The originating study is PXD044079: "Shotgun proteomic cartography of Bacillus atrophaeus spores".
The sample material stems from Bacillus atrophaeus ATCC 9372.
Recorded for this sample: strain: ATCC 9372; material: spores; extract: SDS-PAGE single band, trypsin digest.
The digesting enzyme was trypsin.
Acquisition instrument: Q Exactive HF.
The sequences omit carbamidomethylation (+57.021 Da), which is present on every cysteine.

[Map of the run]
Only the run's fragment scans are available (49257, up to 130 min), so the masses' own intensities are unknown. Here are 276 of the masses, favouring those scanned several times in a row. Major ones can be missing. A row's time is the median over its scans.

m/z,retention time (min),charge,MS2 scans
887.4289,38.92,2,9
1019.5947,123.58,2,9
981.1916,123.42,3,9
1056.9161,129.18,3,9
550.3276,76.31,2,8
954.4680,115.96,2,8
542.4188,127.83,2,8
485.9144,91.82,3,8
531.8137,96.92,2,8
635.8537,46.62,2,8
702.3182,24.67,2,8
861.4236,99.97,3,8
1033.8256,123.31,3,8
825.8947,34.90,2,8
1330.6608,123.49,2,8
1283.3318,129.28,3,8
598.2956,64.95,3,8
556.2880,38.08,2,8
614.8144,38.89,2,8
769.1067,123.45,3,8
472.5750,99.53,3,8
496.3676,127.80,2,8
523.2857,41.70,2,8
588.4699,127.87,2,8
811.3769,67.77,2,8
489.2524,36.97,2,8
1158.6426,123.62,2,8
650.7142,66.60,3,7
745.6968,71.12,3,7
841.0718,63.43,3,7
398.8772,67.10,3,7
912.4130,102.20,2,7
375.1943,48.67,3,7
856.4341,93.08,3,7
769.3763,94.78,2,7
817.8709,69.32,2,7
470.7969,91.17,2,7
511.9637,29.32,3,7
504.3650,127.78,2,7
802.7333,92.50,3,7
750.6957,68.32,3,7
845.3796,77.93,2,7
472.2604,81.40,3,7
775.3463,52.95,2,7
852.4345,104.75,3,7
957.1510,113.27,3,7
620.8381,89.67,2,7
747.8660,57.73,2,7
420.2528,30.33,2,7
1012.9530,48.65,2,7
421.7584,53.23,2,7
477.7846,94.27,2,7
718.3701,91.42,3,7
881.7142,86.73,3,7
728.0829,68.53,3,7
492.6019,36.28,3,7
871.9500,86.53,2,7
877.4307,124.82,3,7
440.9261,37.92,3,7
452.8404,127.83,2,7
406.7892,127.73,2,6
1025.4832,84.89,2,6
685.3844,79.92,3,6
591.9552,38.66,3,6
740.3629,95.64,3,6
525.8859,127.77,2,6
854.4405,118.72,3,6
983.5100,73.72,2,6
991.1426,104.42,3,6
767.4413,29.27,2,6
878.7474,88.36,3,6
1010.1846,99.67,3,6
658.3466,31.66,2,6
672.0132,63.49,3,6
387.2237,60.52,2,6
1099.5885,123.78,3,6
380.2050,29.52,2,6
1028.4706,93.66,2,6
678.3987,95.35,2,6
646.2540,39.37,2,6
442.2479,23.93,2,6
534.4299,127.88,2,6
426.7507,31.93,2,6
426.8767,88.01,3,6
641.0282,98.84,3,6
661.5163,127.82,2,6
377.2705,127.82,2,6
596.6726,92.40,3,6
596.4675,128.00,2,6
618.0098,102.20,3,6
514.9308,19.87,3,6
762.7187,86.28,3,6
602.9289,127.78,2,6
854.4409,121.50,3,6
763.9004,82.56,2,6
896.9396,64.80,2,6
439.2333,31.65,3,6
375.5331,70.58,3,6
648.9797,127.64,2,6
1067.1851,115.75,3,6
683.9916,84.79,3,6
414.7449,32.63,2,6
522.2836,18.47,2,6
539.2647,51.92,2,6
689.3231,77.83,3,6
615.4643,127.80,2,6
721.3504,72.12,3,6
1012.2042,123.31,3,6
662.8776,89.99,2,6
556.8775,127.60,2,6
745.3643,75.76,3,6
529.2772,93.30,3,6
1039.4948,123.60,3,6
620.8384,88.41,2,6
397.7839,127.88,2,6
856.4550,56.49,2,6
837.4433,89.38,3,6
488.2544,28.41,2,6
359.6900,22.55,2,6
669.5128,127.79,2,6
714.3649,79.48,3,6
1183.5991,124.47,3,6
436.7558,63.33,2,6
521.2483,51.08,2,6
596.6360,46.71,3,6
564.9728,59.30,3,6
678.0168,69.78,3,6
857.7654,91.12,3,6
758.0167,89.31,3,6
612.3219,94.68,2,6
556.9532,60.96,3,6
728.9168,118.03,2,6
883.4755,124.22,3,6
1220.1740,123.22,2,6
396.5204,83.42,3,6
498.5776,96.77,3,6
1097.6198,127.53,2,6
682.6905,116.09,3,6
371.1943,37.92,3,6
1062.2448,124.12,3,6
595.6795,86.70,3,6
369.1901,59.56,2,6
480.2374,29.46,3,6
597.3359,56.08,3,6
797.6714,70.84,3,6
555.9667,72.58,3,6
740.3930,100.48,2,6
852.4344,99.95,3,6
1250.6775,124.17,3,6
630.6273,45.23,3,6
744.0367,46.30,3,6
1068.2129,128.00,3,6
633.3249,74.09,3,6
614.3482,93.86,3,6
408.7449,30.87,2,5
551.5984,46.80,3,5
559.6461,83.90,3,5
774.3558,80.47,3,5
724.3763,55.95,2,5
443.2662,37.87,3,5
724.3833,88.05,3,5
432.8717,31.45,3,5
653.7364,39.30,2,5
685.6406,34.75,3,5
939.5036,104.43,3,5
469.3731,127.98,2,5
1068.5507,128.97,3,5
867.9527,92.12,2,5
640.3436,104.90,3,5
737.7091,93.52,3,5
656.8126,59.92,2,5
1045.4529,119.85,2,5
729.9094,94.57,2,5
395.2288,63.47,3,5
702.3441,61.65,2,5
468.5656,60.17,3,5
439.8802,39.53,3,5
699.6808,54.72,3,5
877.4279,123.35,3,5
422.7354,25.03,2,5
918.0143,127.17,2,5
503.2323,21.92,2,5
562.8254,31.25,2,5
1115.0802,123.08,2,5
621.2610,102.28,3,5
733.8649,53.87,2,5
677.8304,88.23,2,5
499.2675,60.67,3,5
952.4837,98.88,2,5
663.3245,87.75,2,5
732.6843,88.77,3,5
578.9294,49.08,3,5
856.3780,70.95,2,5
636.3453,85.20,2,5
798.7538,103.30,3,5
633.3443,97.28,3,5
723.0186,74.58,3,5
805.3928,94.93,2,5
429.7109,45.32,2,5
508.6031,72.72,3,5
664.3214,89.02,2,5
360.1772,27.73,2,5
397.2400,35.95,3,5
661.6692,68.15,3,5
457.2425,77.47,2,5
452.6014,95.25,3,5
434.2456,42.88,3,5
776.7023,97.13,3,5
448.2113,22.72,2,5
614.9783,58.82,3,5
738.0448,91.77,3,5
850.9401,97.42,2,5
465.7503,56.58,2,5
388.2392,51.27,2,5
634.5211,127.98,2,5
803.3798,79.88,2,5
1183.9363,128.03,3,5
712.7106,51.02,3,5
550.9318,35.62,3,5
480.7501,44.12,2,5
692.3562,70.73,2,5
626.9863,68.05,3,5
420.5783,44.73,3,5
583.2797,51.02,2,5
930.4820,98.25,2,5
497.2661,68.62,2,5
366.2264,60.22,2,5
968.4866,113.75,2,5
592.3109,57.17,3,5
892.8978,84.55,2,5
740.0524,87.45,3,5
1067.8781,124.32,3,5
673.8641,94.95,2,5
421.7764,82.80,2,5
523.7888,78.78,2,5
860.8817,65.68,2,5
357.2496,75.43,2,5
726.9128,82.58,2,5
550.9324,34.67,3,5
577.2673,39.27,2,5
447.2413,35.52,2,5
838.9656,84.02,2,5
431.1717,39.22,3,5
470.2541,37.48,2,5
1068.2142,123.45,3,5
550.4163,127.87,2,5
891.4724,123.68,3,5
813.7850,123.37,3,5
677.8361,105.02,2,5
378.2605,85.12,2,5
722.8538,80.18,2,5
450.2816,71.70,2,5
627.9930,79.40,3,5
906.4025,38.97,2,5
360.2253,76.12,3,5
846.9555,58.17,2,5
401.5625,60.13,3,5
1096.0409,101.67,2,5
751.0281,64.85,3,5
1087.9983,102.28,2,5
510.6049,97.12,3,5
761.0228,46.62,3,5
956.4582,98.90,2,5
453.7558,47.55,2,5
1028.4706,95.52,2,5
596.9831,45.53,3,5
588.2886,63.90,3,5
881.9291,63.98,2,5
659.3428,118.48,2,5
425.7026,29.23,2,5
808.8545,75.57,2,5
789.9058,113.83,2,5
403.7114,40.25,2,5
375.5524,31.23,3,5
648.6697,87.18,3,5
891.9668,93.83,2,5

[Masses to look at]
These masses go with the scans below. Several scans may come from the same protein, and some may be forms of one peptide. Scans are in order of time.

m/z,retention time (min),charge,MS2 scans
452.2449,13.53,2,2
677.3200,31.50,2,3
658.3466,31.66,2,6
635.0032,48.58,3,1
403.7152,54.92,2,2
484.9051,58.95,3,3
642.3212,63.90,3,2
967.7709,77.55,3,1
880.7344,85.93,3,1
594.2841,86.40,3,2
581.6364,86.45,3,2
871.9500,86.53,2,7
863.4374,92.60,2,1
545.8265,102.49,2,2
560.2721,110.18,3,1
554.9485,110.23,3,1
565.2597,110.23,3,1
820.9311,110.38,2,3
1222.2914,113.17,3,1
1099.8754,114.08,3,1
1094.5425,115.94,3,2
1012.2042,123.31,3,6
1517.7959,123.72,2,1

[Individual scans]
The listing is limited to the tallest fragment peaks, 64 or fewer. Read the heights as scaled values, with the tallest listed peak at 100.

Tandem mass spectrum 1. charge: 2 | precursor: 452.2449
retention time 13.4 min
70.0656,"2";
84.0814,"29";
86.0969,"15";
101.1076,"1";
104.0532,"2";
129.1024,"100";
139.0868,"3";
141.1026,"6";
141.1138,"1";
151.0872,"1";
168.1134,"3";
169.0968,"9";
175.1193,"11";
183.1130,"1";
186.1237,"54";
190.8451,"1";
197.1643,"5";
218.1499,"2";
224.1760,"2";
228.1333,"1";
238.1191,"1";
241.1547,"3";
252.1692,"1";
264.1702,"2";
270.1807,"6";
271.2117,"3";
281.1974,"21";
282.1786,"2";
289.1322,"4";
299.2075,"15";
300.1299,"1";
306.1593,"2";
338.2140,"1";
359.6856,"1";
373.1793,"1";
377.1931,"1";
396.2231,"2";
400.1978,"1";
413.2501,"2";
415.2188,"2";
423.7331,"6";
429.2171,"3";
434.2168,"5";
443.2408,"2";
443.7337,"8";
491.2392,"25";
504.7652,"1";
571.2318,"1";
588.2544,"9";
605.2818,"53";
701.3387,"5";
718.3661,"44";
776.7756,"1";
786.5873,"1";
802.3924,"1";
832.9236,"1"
Best candidate: GKLNGGAMR (prob. 99%)
Peaks accounted for: 84.0814: imm K-NH3, 86.0969: imm L/I, 101.1076: imm K, 104.0532: imm M, 168.1134: b2-H2O+, 169.0968: b2-NH3+, 175.1193: y1+, 186.1237: b2+, 228.1333: LN internal, 271.2117: a3+, 281.1974: b3-H2O+, 282.1786: b3-NH3+, 289.1322: y2-NH3+, 299.2075: b3+, 300.1299: NGGA internal, 306.1593: y2+, 359.6856: y7++, 377.1931: y3+, 396.2231: b4-NH3+, 413.2501: b4+, 415.2188: y8-NH3++, 423.7331: y8++, 434.2168: y4+, 443.2408: parent-H2O++, 443.7337: parent-NH3++, 491.2392: y5+, 588.2544: y6-NH3+, 605.2818: y6+, 701.3387: y7-NH3+, 718.3661: y7+

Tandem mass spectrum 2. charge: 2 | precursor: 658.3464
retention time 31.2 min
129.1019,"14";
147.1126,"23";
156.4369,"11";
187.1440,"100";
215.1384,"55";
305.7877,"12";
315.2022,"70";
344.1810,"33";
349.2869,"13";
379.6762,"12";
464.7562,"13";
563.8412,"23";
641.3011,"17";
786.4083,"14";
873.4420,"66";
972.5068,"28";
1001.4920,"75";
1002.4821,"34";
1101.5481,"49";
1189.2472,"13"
Best candidate: TIEVSAERDPAK (prob. 99%)
Peaks accounted for: 129.1019: y1-H2O+, 147.1126: y1+, 187.1440: a2+, 215.1384: b2+, 315.2022: y3+, 344.1810: b3+, 786.4083: y7+, 873.4420: y8+, 972.5068: y9+, 1001.4920: b9+, 1101.5481: y10+

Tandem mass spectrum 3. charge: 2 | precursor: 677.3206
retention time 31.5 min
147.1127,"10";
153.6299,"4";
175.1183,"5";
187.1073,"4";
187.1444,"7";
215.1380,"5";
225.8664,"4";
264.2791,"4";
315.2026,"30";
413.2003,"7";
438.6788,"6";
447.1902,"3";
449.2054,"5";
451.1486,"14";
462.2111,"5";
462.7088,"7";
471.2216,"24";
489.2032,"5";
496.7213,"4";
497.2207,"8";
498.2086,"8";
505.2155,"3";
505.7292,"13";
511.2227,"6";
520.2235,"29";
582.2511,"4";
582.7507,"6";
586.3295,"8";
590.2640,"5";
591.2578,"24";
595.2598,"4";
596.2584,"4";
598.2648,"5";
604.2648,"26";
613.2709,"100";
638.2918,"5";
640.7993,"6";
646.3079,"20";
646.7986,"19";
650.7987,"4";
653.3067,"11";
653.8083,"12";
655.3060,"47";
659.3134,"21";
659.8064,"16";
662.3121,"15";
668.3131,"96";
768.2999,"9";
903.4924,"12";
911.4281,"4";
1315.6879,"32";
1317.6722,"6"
Best candidate: unassigned

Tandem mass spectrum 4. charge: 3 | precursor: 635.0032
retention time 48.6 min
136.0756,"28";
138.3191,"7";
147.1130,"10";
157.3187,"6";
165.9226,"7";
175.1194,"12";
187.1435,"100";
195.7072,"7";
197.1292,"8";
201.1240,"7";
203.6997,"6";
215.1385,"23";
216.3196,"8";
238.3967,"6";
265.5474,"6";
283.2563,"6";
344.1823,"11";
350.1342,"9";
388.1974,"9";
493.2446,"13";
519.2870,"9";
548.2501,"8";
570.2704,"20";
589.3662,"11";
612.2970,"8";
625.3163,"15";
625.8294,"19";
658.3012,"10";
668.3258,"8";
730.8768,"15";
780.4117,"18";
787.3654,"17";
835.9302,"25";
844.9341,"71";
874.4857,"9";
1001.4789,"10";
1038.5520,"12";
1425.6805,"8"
Best candidate: TIEVSAERDPAKLSW[Oxidation]GK (prob. 40%); alternatively none of these (prob. 60%)
Peaks accounted for: 147.1130: y1+, 187.1435: a2+, 197.1292: b2-H2O+, 201.1240: LS internal, 215.1385: b2+, 344.1823: b3+, 388.1974: y3-H2O+, 493.2446: y4+, 730.8768: y13++, 780.4117: y14++, 835.9302: y15-H2O++, 844.9341: y15++, 1001.4789: b9+

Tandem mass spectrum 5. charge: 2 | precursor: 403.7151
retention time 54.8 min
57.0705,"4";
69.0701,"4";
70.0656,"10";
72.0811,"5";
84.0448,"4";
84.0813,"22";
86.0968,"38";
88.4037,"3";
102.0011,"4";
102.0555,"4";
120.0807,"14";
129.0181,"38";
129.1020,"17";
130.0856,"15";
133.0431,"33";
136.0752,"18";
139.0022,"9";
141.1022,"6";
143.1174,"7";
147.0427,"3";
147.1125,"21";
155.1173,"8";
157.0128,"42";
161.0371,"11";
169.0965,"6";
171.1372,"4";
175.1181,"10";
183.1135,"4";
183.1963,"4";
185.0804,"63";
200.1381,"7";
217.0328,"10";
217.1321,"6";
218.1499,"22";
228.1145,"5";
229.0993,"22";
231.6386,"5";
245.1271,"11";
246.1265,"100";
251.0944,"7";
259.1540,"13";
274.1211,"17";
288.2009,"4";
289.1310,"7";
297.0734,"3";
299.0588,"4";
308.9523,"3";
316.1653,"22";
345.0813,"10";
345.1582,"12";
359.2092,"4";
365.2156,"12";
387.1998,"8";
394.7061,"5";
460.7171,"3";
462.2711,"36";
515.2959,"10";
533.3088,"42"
Best candidate: CLAPFAK (prob. 98%)
Peaks accounted for: 70.0656: imm P, 84.0813: imm K-NH3, 86.0968: imm L/I, 120.0807: imm F, 129.1020: y1-H2O+, 130.0856: y1-NH3+, 133.0431: a1+, 141.1022: AP-CO internal, 147.1125: y1+, 169.0965: AP internal, 200.1381: y2-H2O+, 217.1321: PF-CO internal, 218.1499: y2+, 231.6386: y4++, 245.1271: PF internal, 246.1265: a2+, 274.1211: b2+, 316.1653: APF internal, 345.1582: b3+, 365.2156: y3+, 387.1998: APFA internal, 394.7061: parent-H2O++, 462.2711: y4+, 533.3088: y5+

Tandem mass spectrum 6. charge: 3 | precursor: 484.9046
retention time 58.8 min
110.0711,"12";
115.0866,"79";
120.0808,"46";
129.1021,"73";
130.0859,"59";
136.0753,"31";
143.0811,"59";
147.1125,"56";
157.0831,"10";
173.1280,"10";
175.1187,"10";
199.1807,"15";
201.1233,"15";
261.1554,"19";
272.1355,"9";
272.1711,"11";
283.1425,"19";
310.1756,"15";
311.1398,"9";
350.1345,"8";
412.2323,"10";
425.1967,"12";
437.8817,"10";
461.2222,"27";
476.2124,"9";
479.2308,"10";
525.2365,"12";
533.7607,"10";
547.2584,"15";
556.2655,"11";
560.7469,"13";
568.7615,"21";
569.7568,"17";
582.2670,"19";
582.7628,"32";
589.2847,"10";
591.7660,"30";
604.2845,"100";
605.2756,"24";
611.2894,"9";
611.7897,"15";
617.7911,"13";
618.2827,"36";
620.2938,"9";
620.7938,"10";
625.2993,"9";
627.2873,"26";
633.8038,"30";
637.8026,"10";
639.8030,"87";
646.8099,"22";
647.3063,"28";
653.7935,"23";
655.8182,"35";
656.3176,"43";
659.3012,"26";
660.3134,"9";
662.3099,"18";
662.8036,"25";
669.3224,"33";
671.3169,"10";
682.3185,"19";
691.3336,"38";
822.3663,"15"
Best candidate: not identified

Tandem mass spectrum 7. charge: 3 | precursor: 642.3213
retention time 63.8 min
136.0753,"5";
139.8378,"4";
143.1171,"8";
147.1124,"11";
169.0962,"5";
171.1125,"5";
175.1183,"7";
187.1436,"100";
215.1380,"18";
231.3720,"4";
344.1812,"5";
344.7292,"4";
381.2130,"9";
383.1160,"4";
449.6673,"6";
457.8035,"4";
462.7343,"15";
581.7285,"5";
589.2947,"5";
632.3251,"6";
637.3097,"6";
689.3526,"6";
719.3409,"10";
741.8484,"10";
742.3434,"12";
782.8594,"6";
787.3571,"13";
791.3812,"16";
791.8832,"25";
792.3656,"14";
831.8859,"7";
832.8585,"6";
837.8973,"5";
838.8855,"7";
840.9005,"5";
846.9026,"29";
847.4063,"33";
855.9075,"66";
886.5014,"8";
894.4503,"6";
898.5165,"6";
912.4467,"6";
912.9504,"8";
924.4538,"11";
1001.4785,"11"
Best candidate: unknown

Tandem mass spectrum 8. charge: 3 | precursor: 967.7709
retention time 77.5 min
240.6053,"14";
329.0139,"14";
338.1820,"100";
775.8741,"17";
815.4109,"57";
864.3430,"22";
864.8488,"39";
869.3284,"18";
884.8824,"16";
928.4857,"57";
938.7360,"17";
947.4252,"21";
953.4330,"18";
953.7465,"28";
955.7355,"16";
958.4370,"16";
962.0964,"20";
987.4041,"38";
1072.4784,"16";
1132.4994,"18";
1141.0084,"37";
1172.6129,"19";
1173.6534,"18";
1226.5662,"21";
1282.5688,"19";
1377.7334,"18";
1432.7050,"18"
Best candidate: GMMTTVHSYTNDQQILDLPHKDYR and a calcium ion in place of two protons (+37.947 Da), position not fixed by the fragments (prob. 40%); alternatively none of these (prob. 60%)
Peaks accounted for: 338.1820: y2+, 815.4109: y6+, 864.3430: b15-H2O++, 864.8488: b15-NH3++, 928.4857: y7+, 947.4252: y15++, 962.0964: parent-NH3+++, 987.4041: b17++, 1072.4784: y17++, 1132.4994: y18-NH3++, 1141.0084: y18++, 1282.5688: b22++

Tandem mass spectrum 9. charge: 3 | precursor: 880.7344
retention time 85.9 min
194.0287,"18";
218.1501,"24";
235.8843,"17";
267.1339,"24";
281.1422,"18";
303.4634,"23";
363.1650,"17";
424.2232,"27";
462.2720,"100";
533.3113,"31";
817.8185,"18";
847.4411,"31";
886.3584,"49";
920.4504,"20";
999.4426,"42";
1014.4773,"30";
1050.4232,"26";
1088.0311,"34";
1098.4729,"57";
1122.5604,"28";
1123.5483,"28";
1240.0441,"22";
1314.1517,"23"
Relative to scan 5, this peptide measures about 1833.77 Da heavier. The peaks in common include scan 5's y2+, y4+ and y5+.
Best candidate: YDAANHDVISNASCTTNCLAPFAK (prob. 90%)
Peaks accounted for: 218.1501: y2+, 462.2720: y4+, 533.3113: y5+, 886.3584: b8+, 920.4504: y8+, 999.4426: b9+, 1122.5604: y10+

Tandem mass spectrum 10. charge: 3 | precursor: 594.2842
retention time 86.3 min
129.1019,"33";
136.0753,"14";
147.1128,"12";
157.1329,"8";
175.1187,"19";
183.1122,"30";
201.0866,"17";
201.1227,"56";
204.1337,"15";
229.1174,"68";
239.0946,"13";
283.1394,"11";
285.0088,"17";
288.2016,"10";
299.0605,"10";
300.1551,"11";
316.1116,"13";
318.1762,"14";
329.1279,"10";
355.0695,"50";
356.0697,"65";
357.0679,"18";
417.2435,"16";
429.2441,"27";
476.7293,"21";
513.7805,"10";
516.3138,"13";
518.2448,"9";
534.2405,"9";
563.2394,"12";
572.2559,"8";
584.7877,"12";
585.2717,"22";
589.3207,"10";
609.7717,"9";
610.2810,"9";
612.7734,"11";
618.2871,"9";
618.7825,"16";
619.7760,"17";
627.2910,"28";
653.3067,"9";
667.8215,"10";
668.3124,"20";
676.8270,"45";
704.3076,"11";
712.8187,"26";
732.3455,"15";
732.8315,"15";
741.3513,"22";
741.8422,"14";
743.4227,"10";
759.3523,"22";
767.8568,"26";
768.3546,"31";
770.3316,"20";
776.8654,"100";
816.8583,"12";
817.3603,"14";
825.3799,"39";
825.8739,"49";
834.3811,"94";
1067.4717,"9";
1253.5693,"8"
Best candidate: LDAEVSVDGNNLVVNGK and a calcium ion in place of two protons (+37.947 Da), position not fixed by the fragments (prob. 90%)
Peaks accounted for: 129.1019: y1-H2O+, 147.1128: y1+, 201.0866: AE internal, 201.1227: a2+, 204.1337: y2+, 229.1174: b2+, 300.1551: b3+, 316.1116: DAE internal, 318.1762: y3+, 417.2435: y4+, 429.2441: y8++, 516.3138: y5+, 518.2448: y15+++, 534.2405: y10++, 618.2871: y12-H2O++, 618.7825: y12-NH3++, 627.2910: y12++, 667.8215: y13-H2O++, 668.3124: y13-NH3++, 676.8270: y13++, 732.3455: y14-H2O++, 732.8315: y14-NH3++, 741.3513: y14++, 767.8568: y15-H2O++, 768.3546: y15-NH3++, 776.8654: y15++, 825.3799: y16-H2O++, 825.8739: y16-NH3++, 834.3811: y16++, 1067.4717: y10+, 1253.5693: y12+

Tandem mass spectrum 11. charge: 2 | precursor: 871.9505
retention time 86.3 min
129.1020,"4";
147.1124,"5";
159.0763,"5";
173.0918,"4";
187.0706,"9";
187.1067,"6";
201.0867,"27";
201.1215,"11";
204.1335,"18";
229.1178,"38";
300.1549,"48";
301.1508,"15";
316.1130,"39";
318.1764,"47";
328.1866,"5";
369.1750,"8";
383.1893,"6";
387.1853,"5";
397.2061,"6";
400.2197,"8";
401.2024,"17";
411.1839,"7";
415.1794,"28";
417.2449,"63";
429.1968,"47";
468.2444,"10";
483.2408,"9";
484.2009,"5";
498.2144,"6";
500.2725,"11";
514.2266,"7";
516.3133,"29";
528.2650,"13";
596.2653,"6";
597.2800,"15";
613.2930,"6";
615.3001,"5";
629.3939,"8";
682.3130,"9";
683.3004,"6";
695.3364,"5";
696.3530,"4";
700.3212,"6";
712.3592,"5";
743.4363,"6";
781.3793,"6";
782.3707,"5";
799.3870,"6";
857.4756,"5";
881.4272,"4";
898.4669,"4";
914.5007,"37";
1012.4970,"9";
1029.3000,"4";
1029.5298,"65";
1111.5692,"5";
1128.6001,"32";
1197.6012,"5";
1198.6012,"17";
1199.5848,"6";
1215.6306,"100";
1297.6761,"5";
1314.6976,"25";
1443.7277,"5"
Relative to scan 10, this peptide measures about 37.94 Da lighter. Recurring here: that scan's b2+, b3+, y1+, y2+, y3+, y4+ and y5+. Moved by the same mass: scan 10's y10+ to 1029.5298, y12+ to 1215.6306.
Best candidate: LDAEVSVDGNNLVVNGK (prob. 99%)
Peaks accounted for: 129.1020: y1-H2O+, 147.1124: y1+, 159.0763: DA-CO internal, 173.0918: AE-CO internal, 187.0706: DA internal, 187.1067: y2-NH3+, 201.0867: AE internal, 201.1215: a2+, 204.1335: y2+, 229.1178: b2+, 300.1549: b3+, 301.1508: y3-NH3+, 316.1130: DAE internal, 318.1764: y3+, 387.1853: AEVS internal, 400.2197: y4-NH3+, 401.2024: a4+, 411.1839: b4-H2O+, 415.1794: DAEV internal, 417.2449: y4+, 429.1968: b4+, 500.2725: a5+, 516.3133: y5+, 528.2650: b5+, 615.3001: b6+, 629.3939: y6+, 696.3530: b7-H2O+, 743.4363: y7+, 857.4756: y8+, 914.5007: y9+, 1012.4970: y10-NH3+, 1029.5298: y10+, 1111.5692: y11-NH3+, 1128.6001: y11+, 1198.6012: y12-NH3+, 1215.6306: y12+, 1297.6761: y13-NH3+, 1314.6976: y13+, 1443.7277: y14+

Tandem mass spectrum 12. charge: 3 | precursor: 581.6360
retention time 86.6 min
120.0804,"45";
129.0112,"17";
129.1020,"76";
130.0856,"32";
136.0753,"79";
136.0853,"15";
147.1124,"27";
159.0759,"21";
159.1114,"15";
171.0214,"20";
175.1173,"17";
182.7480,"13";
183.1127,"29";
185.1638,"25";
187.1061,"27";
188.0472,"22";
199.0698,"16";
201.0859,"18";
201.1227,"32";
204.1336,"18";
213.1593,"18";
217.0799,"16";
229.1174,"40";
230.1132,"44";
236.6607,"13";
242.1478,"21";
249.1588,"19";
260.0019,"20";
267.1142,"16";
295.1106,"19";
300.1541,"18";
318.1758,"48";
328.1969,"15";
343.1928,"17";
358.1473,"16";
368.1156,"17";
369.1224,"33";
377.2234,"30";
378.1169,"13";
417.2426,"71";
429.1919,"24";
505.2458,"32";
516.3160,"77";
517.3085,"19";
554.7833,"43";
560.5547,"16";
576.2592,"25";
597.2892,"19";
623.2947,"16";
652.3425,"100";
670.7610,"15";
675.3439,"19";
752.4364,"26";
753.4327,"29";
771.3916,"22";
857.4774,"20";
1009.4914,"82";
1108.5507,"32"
Same neutral mass as scan 11, at another charge and at about the same time. Recurring here: scan 11's b3+, b4+, y1+, y2+, y3+, y4+, y5+ and y8+.
Best candidate: LDAEVSVDGNNLVVNGK (prob. 99%)
Peaks accounted for: 129.1020: y1-H2O+, 130.0856: y1-NH3+, 147.1124: y1+, 187.1061: y2-NH3+, 201.1227: a2+, 204.1336: y2+, 229.1174: b2+, 300.1541: b3+, 318.1758: y3+, 417.2426: y4+, 429.1919: b4+, 516.3160: y5+, 597.2892: b6-H2O+, 857.4774: y8+

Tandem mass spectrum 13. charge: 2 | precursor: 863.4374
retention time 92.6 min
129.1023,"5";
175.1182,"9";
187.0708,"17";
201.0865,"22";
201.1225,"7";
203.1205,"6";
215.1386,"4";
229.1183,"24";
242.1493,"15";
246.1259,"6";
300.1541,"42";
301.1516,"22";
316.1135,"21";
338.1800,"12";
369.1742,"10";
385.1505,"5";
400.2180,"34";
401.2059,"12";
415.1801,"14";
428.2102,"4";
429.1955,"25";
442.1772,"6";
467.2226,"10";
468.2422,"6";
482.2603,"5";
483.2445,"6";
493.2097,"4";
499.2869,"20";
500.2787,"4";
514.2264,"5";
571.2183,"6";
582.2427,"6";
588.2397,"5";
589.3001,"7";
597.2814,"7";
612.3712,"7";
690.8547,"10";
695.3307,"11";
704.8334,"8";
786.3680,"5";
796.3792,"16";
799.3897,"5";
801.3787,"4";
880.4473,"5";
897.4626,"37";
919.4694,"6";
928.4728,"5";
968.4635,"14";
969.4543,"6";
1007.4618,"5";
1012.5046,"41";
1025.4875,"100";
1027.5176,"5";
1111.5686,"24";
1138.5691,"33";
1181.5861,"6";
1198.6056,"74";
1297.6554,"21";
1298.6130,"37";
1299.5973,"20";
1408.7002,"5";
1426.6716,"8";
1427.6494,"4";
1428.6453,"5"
Against scan 12, this peptide measures about 17.03 Da lighter. Recurring here: that scan's b2+, b3+ and b4+. Shifted by that mass: scan 12's y3+ to 301.1516, y4+ to 400.2180, y5+ to 499.2869.
Best candidate: LDAEVSVDGNNLVVN[Ammonia-loss]GK (prob. 75%); alternatively none of these (prob. 25%)
Peaks accounted for: 129.1023: y1-H2O+, 187.0708: DA internal, 201.0865: AE internal, 201.1225: a2+, 229.1183: b2+, 300.1541: b3+, 301.1516: y3+, 316.1135: DAE internal, 400.2180: y4+, 415.1801: DAEV internal, 429.1955: b4+, 482.2603: y5-NH3+, 499.2869: y5+, 597.2814: b6-H2O+, 612.3712: y6+, 880.4473: y9-NH3+, 1012.5046: y10+, 1111.5686: y11+, 1181.5861: y12-NH3+, 1198.6056: y12+, 1297.6554: y13+, 1408.7002: b14-NH3+

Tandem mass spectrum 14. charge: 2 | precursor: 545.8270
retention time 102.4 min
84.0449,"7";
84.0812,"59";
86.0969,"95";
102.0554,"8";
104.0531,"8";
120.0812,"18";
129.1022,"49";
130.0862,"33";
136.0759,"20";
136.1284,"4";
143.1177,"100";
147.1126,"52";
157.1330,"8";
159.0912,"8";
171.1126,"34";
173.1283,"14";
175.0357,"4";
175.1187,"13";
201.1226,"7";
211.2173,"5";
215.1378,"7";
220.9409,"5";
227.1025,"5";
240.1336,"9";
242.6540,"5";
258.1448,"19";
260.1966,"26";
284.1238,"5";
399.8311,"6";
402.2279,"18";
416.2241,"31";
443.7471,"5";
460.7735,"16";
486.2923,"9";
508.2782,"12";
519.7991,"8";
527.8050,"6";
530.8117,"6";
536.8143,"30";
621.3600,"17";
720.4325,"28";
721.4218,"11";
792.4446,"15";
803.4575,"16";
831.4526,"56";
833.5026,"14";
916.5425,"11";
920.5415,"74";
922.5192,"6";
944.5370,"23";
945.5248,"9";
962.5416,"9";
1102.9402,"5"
Best candidate: AVSLVLPELK + a sodium ion in place of a proton (+21.982 Da) (site open) (prob. 90%)
Peaks accounted for: 84.0812: imm K-NH3, 86.0969: imm L/I, 129.1022: y1-H2O+, 130.0862: y1-NH3+, 143.1177: a2+, 147.1126: y1+, 171.1126: b2+, 173.1283: SL-CO internal, 201.1226: SL internal, 240.1336: b3-H2O+, 258.1448: b3+, 260.1966: y2+, 460.7735: y8++, 508.2782: y4+, 536.8143: parent-H2O++, 621.3600: y5+, 720.4325: y6+, 803.4575: a8+, 831.4526: b8+, 833.5026: y7+, 916.5425: a9+, 920.5415: y8+, 944.5370: b9+

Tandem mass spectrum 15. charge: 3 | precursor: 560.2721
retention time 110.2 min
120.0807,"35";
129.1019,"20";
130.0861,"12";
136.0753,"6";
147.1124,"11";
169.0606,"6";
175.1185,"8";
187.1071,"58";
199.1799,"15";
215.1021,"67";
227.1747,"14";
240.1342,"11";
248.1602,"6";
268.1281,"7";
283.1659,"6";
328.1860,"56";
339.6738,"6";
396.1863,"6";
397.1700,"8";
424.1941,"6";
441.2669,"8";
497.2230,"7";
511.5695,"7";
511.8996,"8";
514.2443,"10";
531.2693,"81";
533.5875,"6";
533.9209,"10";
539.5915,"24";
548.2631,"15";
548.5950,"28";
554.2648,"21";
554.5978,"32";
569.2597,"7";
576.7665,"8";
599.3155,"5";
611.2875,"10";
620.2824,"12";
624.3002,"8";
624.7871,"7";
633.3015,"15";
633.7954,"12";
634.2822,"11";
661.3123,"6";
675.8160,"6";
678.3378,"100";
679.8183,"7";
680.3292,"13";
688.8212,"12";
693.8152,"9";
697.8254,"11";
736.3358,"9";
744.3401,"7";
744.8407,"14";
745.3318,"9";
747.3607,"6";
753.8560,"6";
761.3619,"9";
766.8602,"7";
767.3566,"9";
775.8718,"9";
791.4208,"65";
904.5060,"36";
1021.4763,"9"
Best candidate: QGVEIVVESTGFFTK and a calcium ion in place of two protons (+37.947 Da), position not fixed by the fragments (prob. 90%)
Peaks accounted for: 120.0807: imm F, 129.1019: y1-H2O+, 130.0861: y1-NH3+, 147.1124: y1+, 169.0606: b2-NH3+, 248.1602: y2+, 268.1281: b3-NH3+, 396.1863: b4-H2O+, 397.1700: b4-NH3+, 441.2669: VEIV internal, 554.2648: parent-H2O+++, 554.5978: parent-NH3+++, 576.7665: y10++, 599.3155: y5+, 624.3002: y11-H2O++, 624.7871: y11-NH3++, 633.3015: y11++, 688.8212: y12-H2O++, 697.8254: y12++, 747.3607: y13++, 766.8602: y14-H2O++, 767.3566: y14-NH3++, 775.8718: y14++

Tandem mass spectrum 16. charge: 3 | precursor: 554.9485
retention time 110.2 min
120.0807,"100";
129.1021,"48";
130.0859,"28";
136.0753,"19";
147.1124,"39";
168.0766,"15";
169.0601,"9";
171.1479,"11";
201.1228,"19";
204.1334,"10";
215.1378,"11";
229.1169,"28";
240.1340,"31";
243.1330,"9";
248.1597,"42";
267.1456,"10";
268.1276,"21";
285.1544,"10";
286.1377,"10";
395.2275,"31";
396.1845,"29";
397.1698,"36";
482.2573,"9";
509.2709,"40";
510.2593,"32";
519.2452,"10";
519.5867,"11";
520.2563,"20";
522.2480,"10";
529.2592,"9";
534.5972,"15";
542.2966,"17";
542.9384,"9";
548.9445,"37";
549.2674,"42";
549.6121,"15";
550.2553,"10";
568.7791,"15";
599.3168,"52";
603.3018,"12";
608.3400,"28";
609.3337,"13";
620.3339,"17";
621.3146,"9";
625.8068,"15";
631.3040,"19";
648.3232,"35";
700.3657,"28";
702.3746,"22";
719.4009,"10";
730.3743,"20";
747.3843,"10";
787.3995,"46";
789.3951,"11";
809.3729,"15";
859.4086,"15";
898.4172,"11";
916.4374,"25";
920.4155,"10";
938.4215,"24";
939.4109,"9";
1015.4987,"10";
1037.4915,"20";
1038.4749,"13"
Compared with scan 15, this peptide measures about 15.97 Da lighter. The peaks in common include that scan's y1+, y2+ and y5+. Shifted by that mass, divided by the ion's charge: scan 15's y10++ to 568.7791.
Best candidate: QGVEIVVESTGFFTK + a sodium ion in place of a proton (+21.982 Da) (site open) (prob. 90%)
Peaks accounted for: 120.0807: imm F, 129.1021: y1-H2O+, 130.0859: y1-NH3+, 147.1124: y1+, 168.0766: b2-H2O+, 169.0601: b2-NH3+, 201.1228: VE-CO internal, 215.1378: EI-CO internal, 229.1169: VE internal, 243.1330: EI internal, 248.1597: y2+, 267.1456: b3-H2O+, 268.1276: b3-NH3+, 285.1544: b3+, 286.1377: GVE internal, 395.2275: y3+, 396.1845: b4-H2O+, 397.1698: b4-NH3+, 509.2709: b5-H2O+, 510.2593: b5-NH3+, 519.2452: y9++, 542.2966: y4+, 548.9445: parent-H2O+++, 549.2674: parent-NH3+++, 568.7791: y10++, 599.3168: y5+, 608.3400: b6-H2O+, 700.3657: y6+, 730.3743: y13-H2O++, 787.3995: y7+, 859.4086: b8-NH3+, 920.4155: y8-H2O+, 938.4215: y8+, 1037.4915: y9+

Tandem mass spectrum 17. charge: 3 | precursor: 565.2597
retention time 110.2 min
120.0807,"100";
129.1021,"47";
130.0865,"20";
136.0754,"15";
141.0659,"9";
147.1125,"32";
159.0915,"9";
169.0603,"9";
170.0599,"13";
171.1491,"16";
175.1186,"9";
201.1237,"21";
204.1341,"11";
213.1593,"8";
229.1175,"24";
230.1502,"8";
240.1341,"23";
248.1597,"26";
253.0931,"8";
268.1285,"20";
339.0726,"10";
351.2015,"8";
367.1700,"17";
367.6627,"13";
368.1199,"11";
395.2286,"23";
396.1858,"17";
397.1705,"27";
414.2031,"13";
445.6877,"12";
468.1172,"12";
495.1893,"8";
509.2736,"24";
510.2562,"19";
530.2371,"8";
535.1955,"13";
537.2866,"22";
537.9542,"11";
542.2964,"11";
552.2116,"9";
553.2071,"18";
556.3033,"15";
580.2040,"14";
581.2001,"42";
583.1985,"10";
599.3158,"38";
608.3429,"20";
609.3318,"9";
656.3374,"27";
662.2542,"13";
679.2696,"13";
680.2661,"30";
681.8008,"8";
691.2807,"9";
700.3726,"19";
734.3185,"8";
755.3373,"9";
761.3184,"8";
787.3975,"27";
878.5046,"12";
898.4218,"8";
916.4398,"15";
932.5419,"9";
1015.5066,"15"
Against scan 15, the neutral mass is about 14.96 Da heavier. Recurring here: scan 15's y1+, y2+ and y5+.
Best candidate: QGVEIVVESTGFFTK and an iron(III) ion in place of three protons (+52.911 Da), position not fixed by the fragments (prob. 90%)
Peaks accounted for: 120.0807: imm F, 129.1021: y1-H2O+, 130.0865: y1-NH3+, 147.1125: y1+, 169.0603: b2-NH3+, 230.1502: y2-H2O+, 248.1597: y2+, 268.1285: b3-NH3+, 395.2286: y3+, 542.2964: y4+, 599.3158: y5+, 700.3726: y6+, 787.3975: y7+, 898.4218: y8-H2O+, 916.4398: y8+, 1015.5066: y9+

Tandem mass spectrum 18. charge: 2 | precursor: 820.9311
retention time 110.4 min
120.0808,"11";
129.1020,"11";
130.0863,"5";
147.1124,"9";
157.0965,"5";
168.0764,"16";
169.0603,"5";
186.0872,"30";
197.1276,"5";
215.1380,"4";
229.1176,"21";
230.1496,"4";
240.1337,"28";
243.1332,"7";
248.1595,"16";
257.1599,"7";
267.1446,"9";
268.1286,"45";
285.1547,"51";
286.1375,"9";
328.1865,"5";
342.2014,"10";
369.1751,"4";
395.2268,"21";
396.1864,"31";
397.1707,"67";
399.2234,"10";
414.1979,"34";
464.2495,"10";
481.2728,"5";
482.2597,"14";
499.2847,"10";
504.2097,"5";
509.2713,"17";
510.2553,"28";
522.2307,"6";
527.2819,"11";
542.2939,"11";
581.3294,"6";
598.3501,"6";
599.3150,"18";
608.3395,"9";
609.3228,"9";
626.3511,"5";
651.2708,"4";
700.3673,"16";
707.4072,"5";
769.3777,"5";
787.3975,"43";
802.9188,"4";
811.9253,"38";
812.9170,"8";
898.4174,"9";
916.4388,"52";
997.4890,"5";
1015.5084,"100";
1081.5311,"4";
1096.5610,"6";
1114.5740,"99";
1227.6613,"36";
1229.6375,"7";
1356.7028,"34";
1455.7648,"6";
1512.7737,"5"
Compared with scan 16, this peptide measures about 21.98 Da lighter. Shared peaks include that scan's b3+, y1+, y2+, y3+, y4+, y5+, y6+ and y7+. Shifted by that mass: that scan's y8+ to 916.4388, y9+ to 1015.5084.
Best candidate: QGVEIVVESTGFFTK (prob. 99%)
Peaks accounted for: 120.0808: imm F, 129.1020: y1-H2O+, 130.0863: y1-NH3+, 147.1124: y1+, 157.0965: GV internal, 168.0764: b2-H2O+, 169.0603: b2-NH3+, 186.0872: b2+, 215.1380: EI-CO internal, 229.1176: VE internal, 230.1496: y2-H2O+, 243.1332: EI internal, 248.1595: y2+, 257.1599: a3+, 267.1446: b3-H2O+, 268.1286: b3-NH3+, 285.1547: b3+, 286.1375: GVE internal, 328.1865: VVE internal, 342.2014: VEI internal, 395.2268: y3+, 396.1864: b4-H2O+, 397.1707: b4-NH3+, 399.2234: GVEI internal, 414.1979: b4+, 499.2847: a5+, 509.2713: b5-H2O+, 510.2553: b5-NH3+, 527.2819: b5+, 542.2939: y4+, 598.3501: a6+, 599.3150: y5+, 608.3395: b6-H2O+, 609.3228: b6-NH3+, 626.3511: b6+, 700.3673: y6+, 707.4072: b7-H2O+, 769.3777: y7-H2O+, 787.3975: y7+, 811.9253: parent-H2O++, 916.4388: y8+, 997.4890: y9-H2O+, 1015.5084: y9+, 1096.5610: y10-H2O+, 1114.5740: y10+, 1227.6613: y11+, 1356.7028: y12+, 1455.7648: y13+

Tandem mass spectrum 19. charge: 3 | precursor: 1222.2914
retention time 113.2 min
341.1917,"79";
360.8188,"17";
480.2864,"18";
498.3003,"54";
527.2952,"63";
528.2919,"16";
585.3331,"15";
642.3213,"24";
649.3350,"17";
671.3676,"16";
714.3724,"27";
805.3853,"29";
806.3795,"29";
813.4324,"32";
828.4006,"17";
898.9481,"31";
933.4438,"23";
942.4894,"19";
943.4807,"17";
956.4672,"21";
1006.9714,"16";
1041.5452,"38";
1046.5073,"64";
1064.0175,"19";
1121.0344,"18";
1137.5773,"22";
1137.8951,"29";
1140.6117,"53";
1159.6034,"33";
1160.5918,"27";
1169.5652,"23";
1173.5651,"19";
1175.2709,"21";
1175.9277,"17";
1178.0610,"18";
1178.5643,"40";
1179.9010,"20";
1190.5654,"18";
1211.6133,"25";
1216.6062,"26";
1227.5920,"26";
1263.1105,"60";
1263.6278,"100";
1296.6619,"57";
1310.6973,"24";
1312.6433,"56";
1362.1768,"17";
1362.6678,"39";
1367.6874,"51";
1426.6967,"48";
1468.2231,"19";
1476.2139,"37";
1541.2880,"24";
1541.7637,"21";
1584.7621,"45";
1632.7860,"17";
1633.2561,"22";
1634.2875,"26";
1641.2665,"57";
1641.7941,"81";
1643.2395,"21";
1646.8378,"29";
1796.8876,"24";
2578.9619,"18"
Best candidate: AALKNSEVEVVAVNDLTDANMLAHLLQYDSVHGK (prob. 99%)
Peaks accounted for: 341.1917: y3+, 480.2864: b5-H2O+, 498.3003: b5+, 527.2952: y5+, 585.3331: b6+, 642.3213: y6+, 714.3724: b7+, 805.3853: y7+, 813.4324: b8+, 898.9481: y16++, 933.4438: y8+, 942.4894: b9+, 956.4672: y17++, 1006.9714: y18++, 1041.5452: b10+, 1046.5073: y9+, 1121.0344: y20++, 1140.6117: b11+, 1159.6034: y10+, 1169.5652: y21-NH3++, 1178.0610: y21++, 1178.5643: y21++ 13C, 1216.6062: parent-NH3+++, 1227.5920: y22++, 1263.1105: y23++, 1296.6619: y11+, 1310.6973: b13+, 1312.6433: y24++, 1362.1768: y25++, 1362.6678: y25++ 13C, 1367.6874: y12+, 1426.6967: y26++, 1476.2139: y27++, 1632.7860: y30-NH3++, 1641.2665: y30++, 1796.8876: y16+

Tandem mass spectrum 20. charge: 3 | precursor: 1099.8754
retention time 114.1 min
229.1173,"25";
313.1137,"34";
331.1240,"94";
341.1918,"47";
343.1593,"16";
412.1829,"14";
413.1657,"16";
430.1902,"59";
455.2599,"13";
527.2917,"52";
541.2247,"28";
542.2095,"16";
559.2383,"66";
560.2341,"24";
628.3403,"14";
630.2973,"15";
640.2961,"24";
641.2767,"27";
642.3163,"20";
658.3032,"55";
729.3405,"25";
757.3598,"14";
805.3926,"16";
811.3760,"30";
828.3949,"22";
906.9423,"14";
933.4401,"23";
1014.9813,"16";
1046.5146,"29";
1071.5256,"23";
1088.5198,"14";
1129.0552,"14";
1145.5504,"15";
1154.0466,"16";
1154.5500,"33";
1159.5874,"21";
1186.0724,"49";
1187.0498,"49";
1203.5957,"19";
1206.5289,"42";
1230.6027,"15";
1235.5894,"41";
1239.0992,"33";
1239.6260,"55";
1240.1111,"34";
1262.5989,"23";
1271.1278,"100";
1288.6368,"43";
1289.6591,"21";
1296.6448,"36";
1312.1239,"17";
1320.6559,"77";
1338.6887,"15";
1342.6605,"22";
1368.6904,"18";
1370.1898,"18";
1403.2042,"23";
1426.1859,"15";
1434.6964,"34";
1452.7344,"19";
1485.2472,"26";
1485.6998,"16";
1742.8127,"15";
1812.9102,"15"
Relative to scan 19, the neutral mass is about 367.25 Da lighter. The peaks in common include that scan's y3+, y5+, y6+, y7+, y8+, y9+ and y11+.
Best candidate: NSEVEVVAVNDLTDANM[Oxidation]LAHLLQYDSVHGK (prob. 99%)
Peaks accounted for: 229.1173: EV internal, 313.1137: b3-H2O+, 331.1240: b3+, 341.1918: y3+, 343.1593: NDL internal, 412.1829: b4-H2O+, 413.1657: b4-NH3+, 430.1902: b4+, 527.2917: y5+, 541.2247: b5-H2O+, 542.2095: b5-NH3+, 559.2383: b5+, 640.2961: b6-H2O+, 641.2767: b6-NH3+, 642.3163: y6+, 658.3032: b6+, 757.3598: b7+, 805.3926: y7+, 811.3760: b8-NH3+, 828.3949: b8+, 906.9423: y16++, 933.4401: y8+, 1014.9813: y18++, 1046.5146: y9+, 1071.5256: y19++, 1129.0552: y20++, 1186.0724: y21++, 1203.5957: y22-CH4SO++, 1235.5894: y22++, 1262.5989: y23-NH3++, 1271.1278: y23++, 1296.6448: y11+, 1312.1239: y24-NH3++, 1320.6559: y24++, 1370.1898: y25++, 1426.1859: y26-NH3++, 1434.6964: y26++, 1485.6998: b14+, 1812.9102: y16+

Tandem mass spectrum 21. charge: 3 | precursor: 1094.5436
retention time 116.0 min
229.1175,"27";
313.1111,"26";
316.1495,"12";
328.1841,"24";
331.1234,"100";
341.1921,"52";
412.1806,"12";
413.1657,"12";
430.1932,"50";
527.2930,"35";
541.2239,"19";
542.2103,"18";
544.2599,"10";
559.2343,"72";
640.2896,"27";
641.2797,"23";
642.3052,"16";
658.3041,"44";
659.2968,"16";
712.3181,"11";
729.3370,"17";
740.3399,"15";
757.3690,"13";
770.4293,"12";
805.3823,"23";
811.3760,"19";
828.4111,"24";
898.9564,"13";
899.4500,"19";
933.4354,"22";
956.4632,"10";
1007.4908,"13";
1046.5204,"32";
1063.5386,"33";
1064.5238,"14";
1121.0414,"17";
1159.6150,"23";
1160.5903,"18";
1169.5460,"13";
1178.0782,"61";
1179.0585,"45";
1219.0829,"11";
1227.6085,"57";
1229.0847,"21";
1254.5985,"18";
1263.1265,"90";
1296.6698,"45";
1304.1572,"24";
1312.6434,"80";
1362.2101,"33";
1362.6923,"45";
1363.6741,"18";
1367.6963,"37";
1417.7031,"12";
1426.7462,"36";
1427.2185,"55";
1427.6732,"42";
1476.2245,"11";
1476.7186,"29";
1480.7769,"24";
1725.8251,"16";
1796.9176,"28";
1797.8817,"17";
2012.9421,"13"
Relative to scan 20, the neutral mass is about 16.00 Da lighter. Shared peaks include scan 20's b7+, b8+, y3+, y5+, y7+, y8+, y9+ and y11+. Moved by the same mass, divided by the ion's charge: scan 20's y16+ to 1796.9176, y16++ to 898.9564, y19++ to 1063.5386, y20++ to 1121.0414, y21++ to 1178.0782.
Best candidate: NSEVEVVAVNDLTDANMLAHLLQYDSVHGK (prob. 99%)
Peaks accounted for: 229.1175: EV internal, 313.1111: b3-H2O+, 316.1495: SEV internal, 328.1841: VEV internal, 331.1234: b3+, 341.1921: y3+, 412.1806: b4-H2O+, 413.1657: b4-NH3+, 430.1932: b4+, 527.2930: y5+, 541.2239: b5-H2O+, 542.2103: b5-NH3+, 559.2343: b5+, 640.2896: b6-H2O+, 641.2797: b6-NH3+, 658.3041: b6+, 740.3399: b7-NH3+, 757.3690: b7+, 805.3823: y7+, 811.3760: b8-NH3+, 828.4111: b8+, 898.9564: y16++, 899.4500: y16++ 13C, 933.4354: y8+, 956.4632: y17++, 1046.5204: y9+, 1063.5386: y19++, 1121.0414: y20++, 1159.6150: y10+, 1169.5460: y21-NH3++, 1178.0782: y21++, 1219.0829: y22-NH3++, 1227.6085: y22++, 1254.5985: y23-NH3++, 1263.1265: y23++, 1296.6698: y11+, 1304.1572: y24-NH3++, 1312.6434: y24++, 1362.2101: y25++, 1367.6963: y12+, 1417.7031: y26-H2O++, 1476.2245: y27++, 1476.7186: y27++ 13C, 1480.7769: y13+, 1796.9176: y16+

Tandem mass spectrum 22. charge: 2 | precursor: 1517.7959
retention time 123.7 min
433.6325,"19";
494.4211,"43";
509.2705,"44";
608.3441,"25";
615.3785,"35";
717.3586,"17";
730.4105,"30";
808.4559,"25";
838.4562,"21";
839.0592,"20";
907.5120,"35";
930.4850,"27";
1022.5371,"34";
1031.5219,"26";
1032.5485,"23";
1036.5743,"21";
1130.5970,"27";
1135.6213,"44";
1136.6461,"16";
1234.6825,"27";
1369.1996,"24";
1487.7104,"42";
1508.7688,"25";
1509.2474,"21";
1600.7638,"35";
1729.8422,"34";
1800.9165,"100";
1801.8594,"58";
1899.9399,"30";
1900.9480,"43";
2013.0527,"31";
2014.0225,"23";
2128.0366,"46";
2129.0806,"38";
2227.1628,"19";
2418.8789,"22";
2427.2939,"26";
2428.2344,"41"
Best candidate: VPTPNVSLVDLVAELNQDVTAEDVNAALK (prob. 99%)
Peaks accounted for: 509.2705: b5+, 608.3441: b6+, 615.3785: y6+, 730.4105: y7+, 808.4559: b8+, 907.5120: b9+, 930.4850: y9+, 1022.5371: b10+, 1031.5219: y10+, 1130.5970: y11+, 1135.6213: b11+, 1234.6825: b12+, 1369.1996: y26++, 1487.7104: y14+, 1508.7688: parent-H2O++, 1509.2474: parent-NH3++, 1729.8422: y16+, 1800.9165: y17+, 1899.9399: y18+, 1900.9480: y18+ 13C, 2013.0527: y19+, 2128.0366: y20+, 2227.1628: y21+, 2427.2939: y23+

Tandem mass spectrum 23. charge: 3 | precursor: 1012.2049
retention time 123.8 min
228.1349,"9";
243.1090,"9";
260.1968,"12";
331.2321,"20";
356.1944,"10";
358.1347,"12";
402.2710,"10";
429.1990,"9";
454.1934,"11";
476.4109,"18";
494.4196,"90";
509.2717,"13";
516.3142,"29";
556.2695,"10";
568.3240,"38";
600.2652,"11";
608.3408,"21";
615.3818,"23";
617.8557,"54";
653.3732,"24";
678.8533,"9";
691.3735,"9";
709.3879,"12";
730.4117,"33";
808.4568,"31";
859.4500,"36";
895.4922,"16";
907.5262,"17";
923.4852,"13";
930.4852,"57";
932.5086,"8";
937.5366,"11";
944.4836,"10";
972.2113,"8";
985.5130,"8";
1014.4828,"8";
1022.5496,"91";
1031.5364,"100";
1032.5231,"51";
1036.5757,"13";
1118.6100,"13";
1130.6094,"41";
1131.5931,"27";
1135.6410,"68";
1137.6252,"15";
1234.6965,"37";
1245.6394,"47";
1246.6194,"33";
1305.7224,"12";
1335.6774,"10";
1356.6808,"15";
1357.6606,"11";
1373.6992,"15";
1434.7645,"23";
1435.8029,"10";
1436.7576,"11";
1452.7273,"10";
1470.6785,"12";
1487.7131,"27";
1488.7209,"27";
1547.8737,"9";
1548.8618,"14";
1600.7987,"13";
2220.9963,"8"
The same neutral mass as scan 22, in a different charge state and at about the same time. Shared peaks include scan 22's b11+, b12+, y6+, y7+, y9+, y10+, y11+ and y14+.
Best candidate: VPTPNVSLVDLVAELNQDVTAEDVNAALK (prob. 98%)
Peaks accounted for: 228.1349: LN internal, 243.1090: NQ internal, 260.1968: y2+, 331.2321: y3+, 356.1944: LNQ internal, 358.1347: NQD internal, 402.2710: y4+, 509.2717: b5+, 516.3142: y5+, 608.3408: b6+, 615.3818: y6+, 730.4117: y7+, 808.4568: b8+, 859.4500: y8+, 907.5262: b9+, 930.4852: y9+, 1022.5496: b10+, 1031.5364: y10+, 1118.6100: b11-NH3+, 1130.6094: y11+, 1135.6410: b11+, 1234.6965: b12+, 1245.6394: y12+, 1305.7224: b13+, 1356.6808: y13-NH3+, 1373.6992: y13+, 1434.7645: b14+, 1470.6785: y14-NH3+, 1487.7131: y14+, 1488.7209: y14+ 13C, 1547.8737: b15+, 1600.7987: y15+

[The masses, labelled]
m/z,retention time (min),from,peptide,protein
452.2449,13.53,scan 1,GKLNGGAMR,Glyceraldehyde-3-phosphate dehydrogenase (A0ABM5M1G9)
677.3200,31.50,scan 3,unknown,-
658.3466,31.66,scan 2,TIEVSAERDPAK,Glyceraldehyde-3-phosphate dehydrogenase (A0ABM5M1G9)
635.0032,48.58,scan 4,TIEVSAERDPAKLSW[Oxidation]GK (only a guess),"Glyceraldehyde-3-phosphate dehydrogenase (A0ABM5M1G9), if the peptide is right"
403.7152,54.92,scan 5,CLAPFAK,Glyceraldehyde-3-phosphate dehydrogenase (A0ABM5M1G9)
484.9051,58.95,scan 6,unknown,-
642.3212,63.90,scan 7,unknown,-
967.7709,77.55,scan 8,GMMTTVHSYTNDQQILDLPHKDYR with a calcium ion in place of two protons (+37.947 Da); the site is not settled (only a guess),"Glyceraldehyde-3-phosphate dehydrogenase (A0ABM5M1G9), if the peptide is right"
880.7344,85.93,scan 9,YDAANHDVISNASCTTNCLAPFAK,Glyceraldehyde-3-phosphate dehydrogenase (A0ABM5M1G9)
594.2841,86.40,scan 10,LDAEVSVDGNNLVVNGK with a calcium ion in place of two protons (+37.947 Da) (unlocalised),Glyceraldehyde-3-phosphate dehydrogenase (A0ABM5M1G9)
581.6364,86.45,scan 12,LDAEVSVDGNNLVVNGK,Glyceraldehyde-3-phosphate dehydrogenase (A0ABM5M1G9)
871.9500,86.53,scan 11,LDAEVSVDGNNLVVNGK,Glyceraldehyde-3-phosphate dehydrogenase (A0ABM5M1G9)
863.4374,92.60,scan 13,LDAEVSVDGNNLVVN[Ammonia-loss]GK (uncertain),"Glyceraldehyde-3-phosphate dehydrogenase (A0ABM5M1G9), if the peptide is right"
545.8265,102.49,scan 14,"AVSLVLPELK and a sodium ion in place of a proton (+21.982 Da), position not fixed by the fragments",Glyceraldehyde-3-phosphate dehydrogenase (A0ABM5M1G9)
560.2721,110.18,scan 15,QGVEIVVESTGFFTK with a calcium ion in place of two protons (+37.947 Da) (unlocalised),Glyceraldehyde-3-phosphate dehydrogenase (A0ABM5M1G9)
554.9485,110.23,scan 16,QGVEIVVESTGFFTK with a sodium ion in place of a proton (+21.982 Da); the site is not settled,Glyceraldehyde-3-phosphate dehydrogenase (A0ABM5M1G9)
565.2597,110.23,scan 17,"QGVEIVVESTGFFTK, carrying an iron(III) ion in place of three protons (+52.911 Da) at an undetermined site",Glyceraldehyde-3-phosphate dehydrogenase (A0ABM5M1G9)
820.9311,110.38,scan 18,QGVEIVVESTGFFTK,Glyceraldehyde-3-phosphate dehydrogenase (A0ABM5M1G9)
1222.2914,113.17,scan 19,AALKNSEVEVVAVNDLTDANMLAHLLQYDSVHGK,Glyceraldehyde-3-phosphate dehydrogenase (A0ABM5M1G9)
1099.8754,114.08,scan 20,NSEVEVVAVNDLTDANM[Oxidation]LAHLLQYDSVHGK,Glyceraldehyde-3-phosphate dehydrogenase (A0ABM5M1G9)
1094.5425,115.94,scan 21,NSEVEVVAVNDLTDANMLAHLLQYDSVHGK,Glyceraldehyde-3-phosphate dehydrogenase (A0ABM5M1G9)
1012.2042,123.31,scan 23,VPTPNVSLVDLVAELNQDVTAEDVNAALK,Glyceraldehyde-3-phosphate dehydrogenase (A0ABM5M1G9)
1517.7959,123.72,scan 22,VPTPNVSLVDLVAELNQDVTAEDVNAALK,Glyceraldehyde-3-phosphate dehydrogenase (A0ABM5M1G9)

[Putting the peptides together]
- Scans 1, 2, 5, 9, 10, 11, 12, 14, 15, 16, 17, 18, 19, 20, 21, 22 and 23: 10 peptides of Glyceraldehyde-3-phosphate dehydrogenase (BATR1942_14955, A0ABM5M1G9). These scans cover residues 20-82, 88-102, 139-162 and 215-262 of its 335 residues. Scans 4, 8 and 13 may belong here too.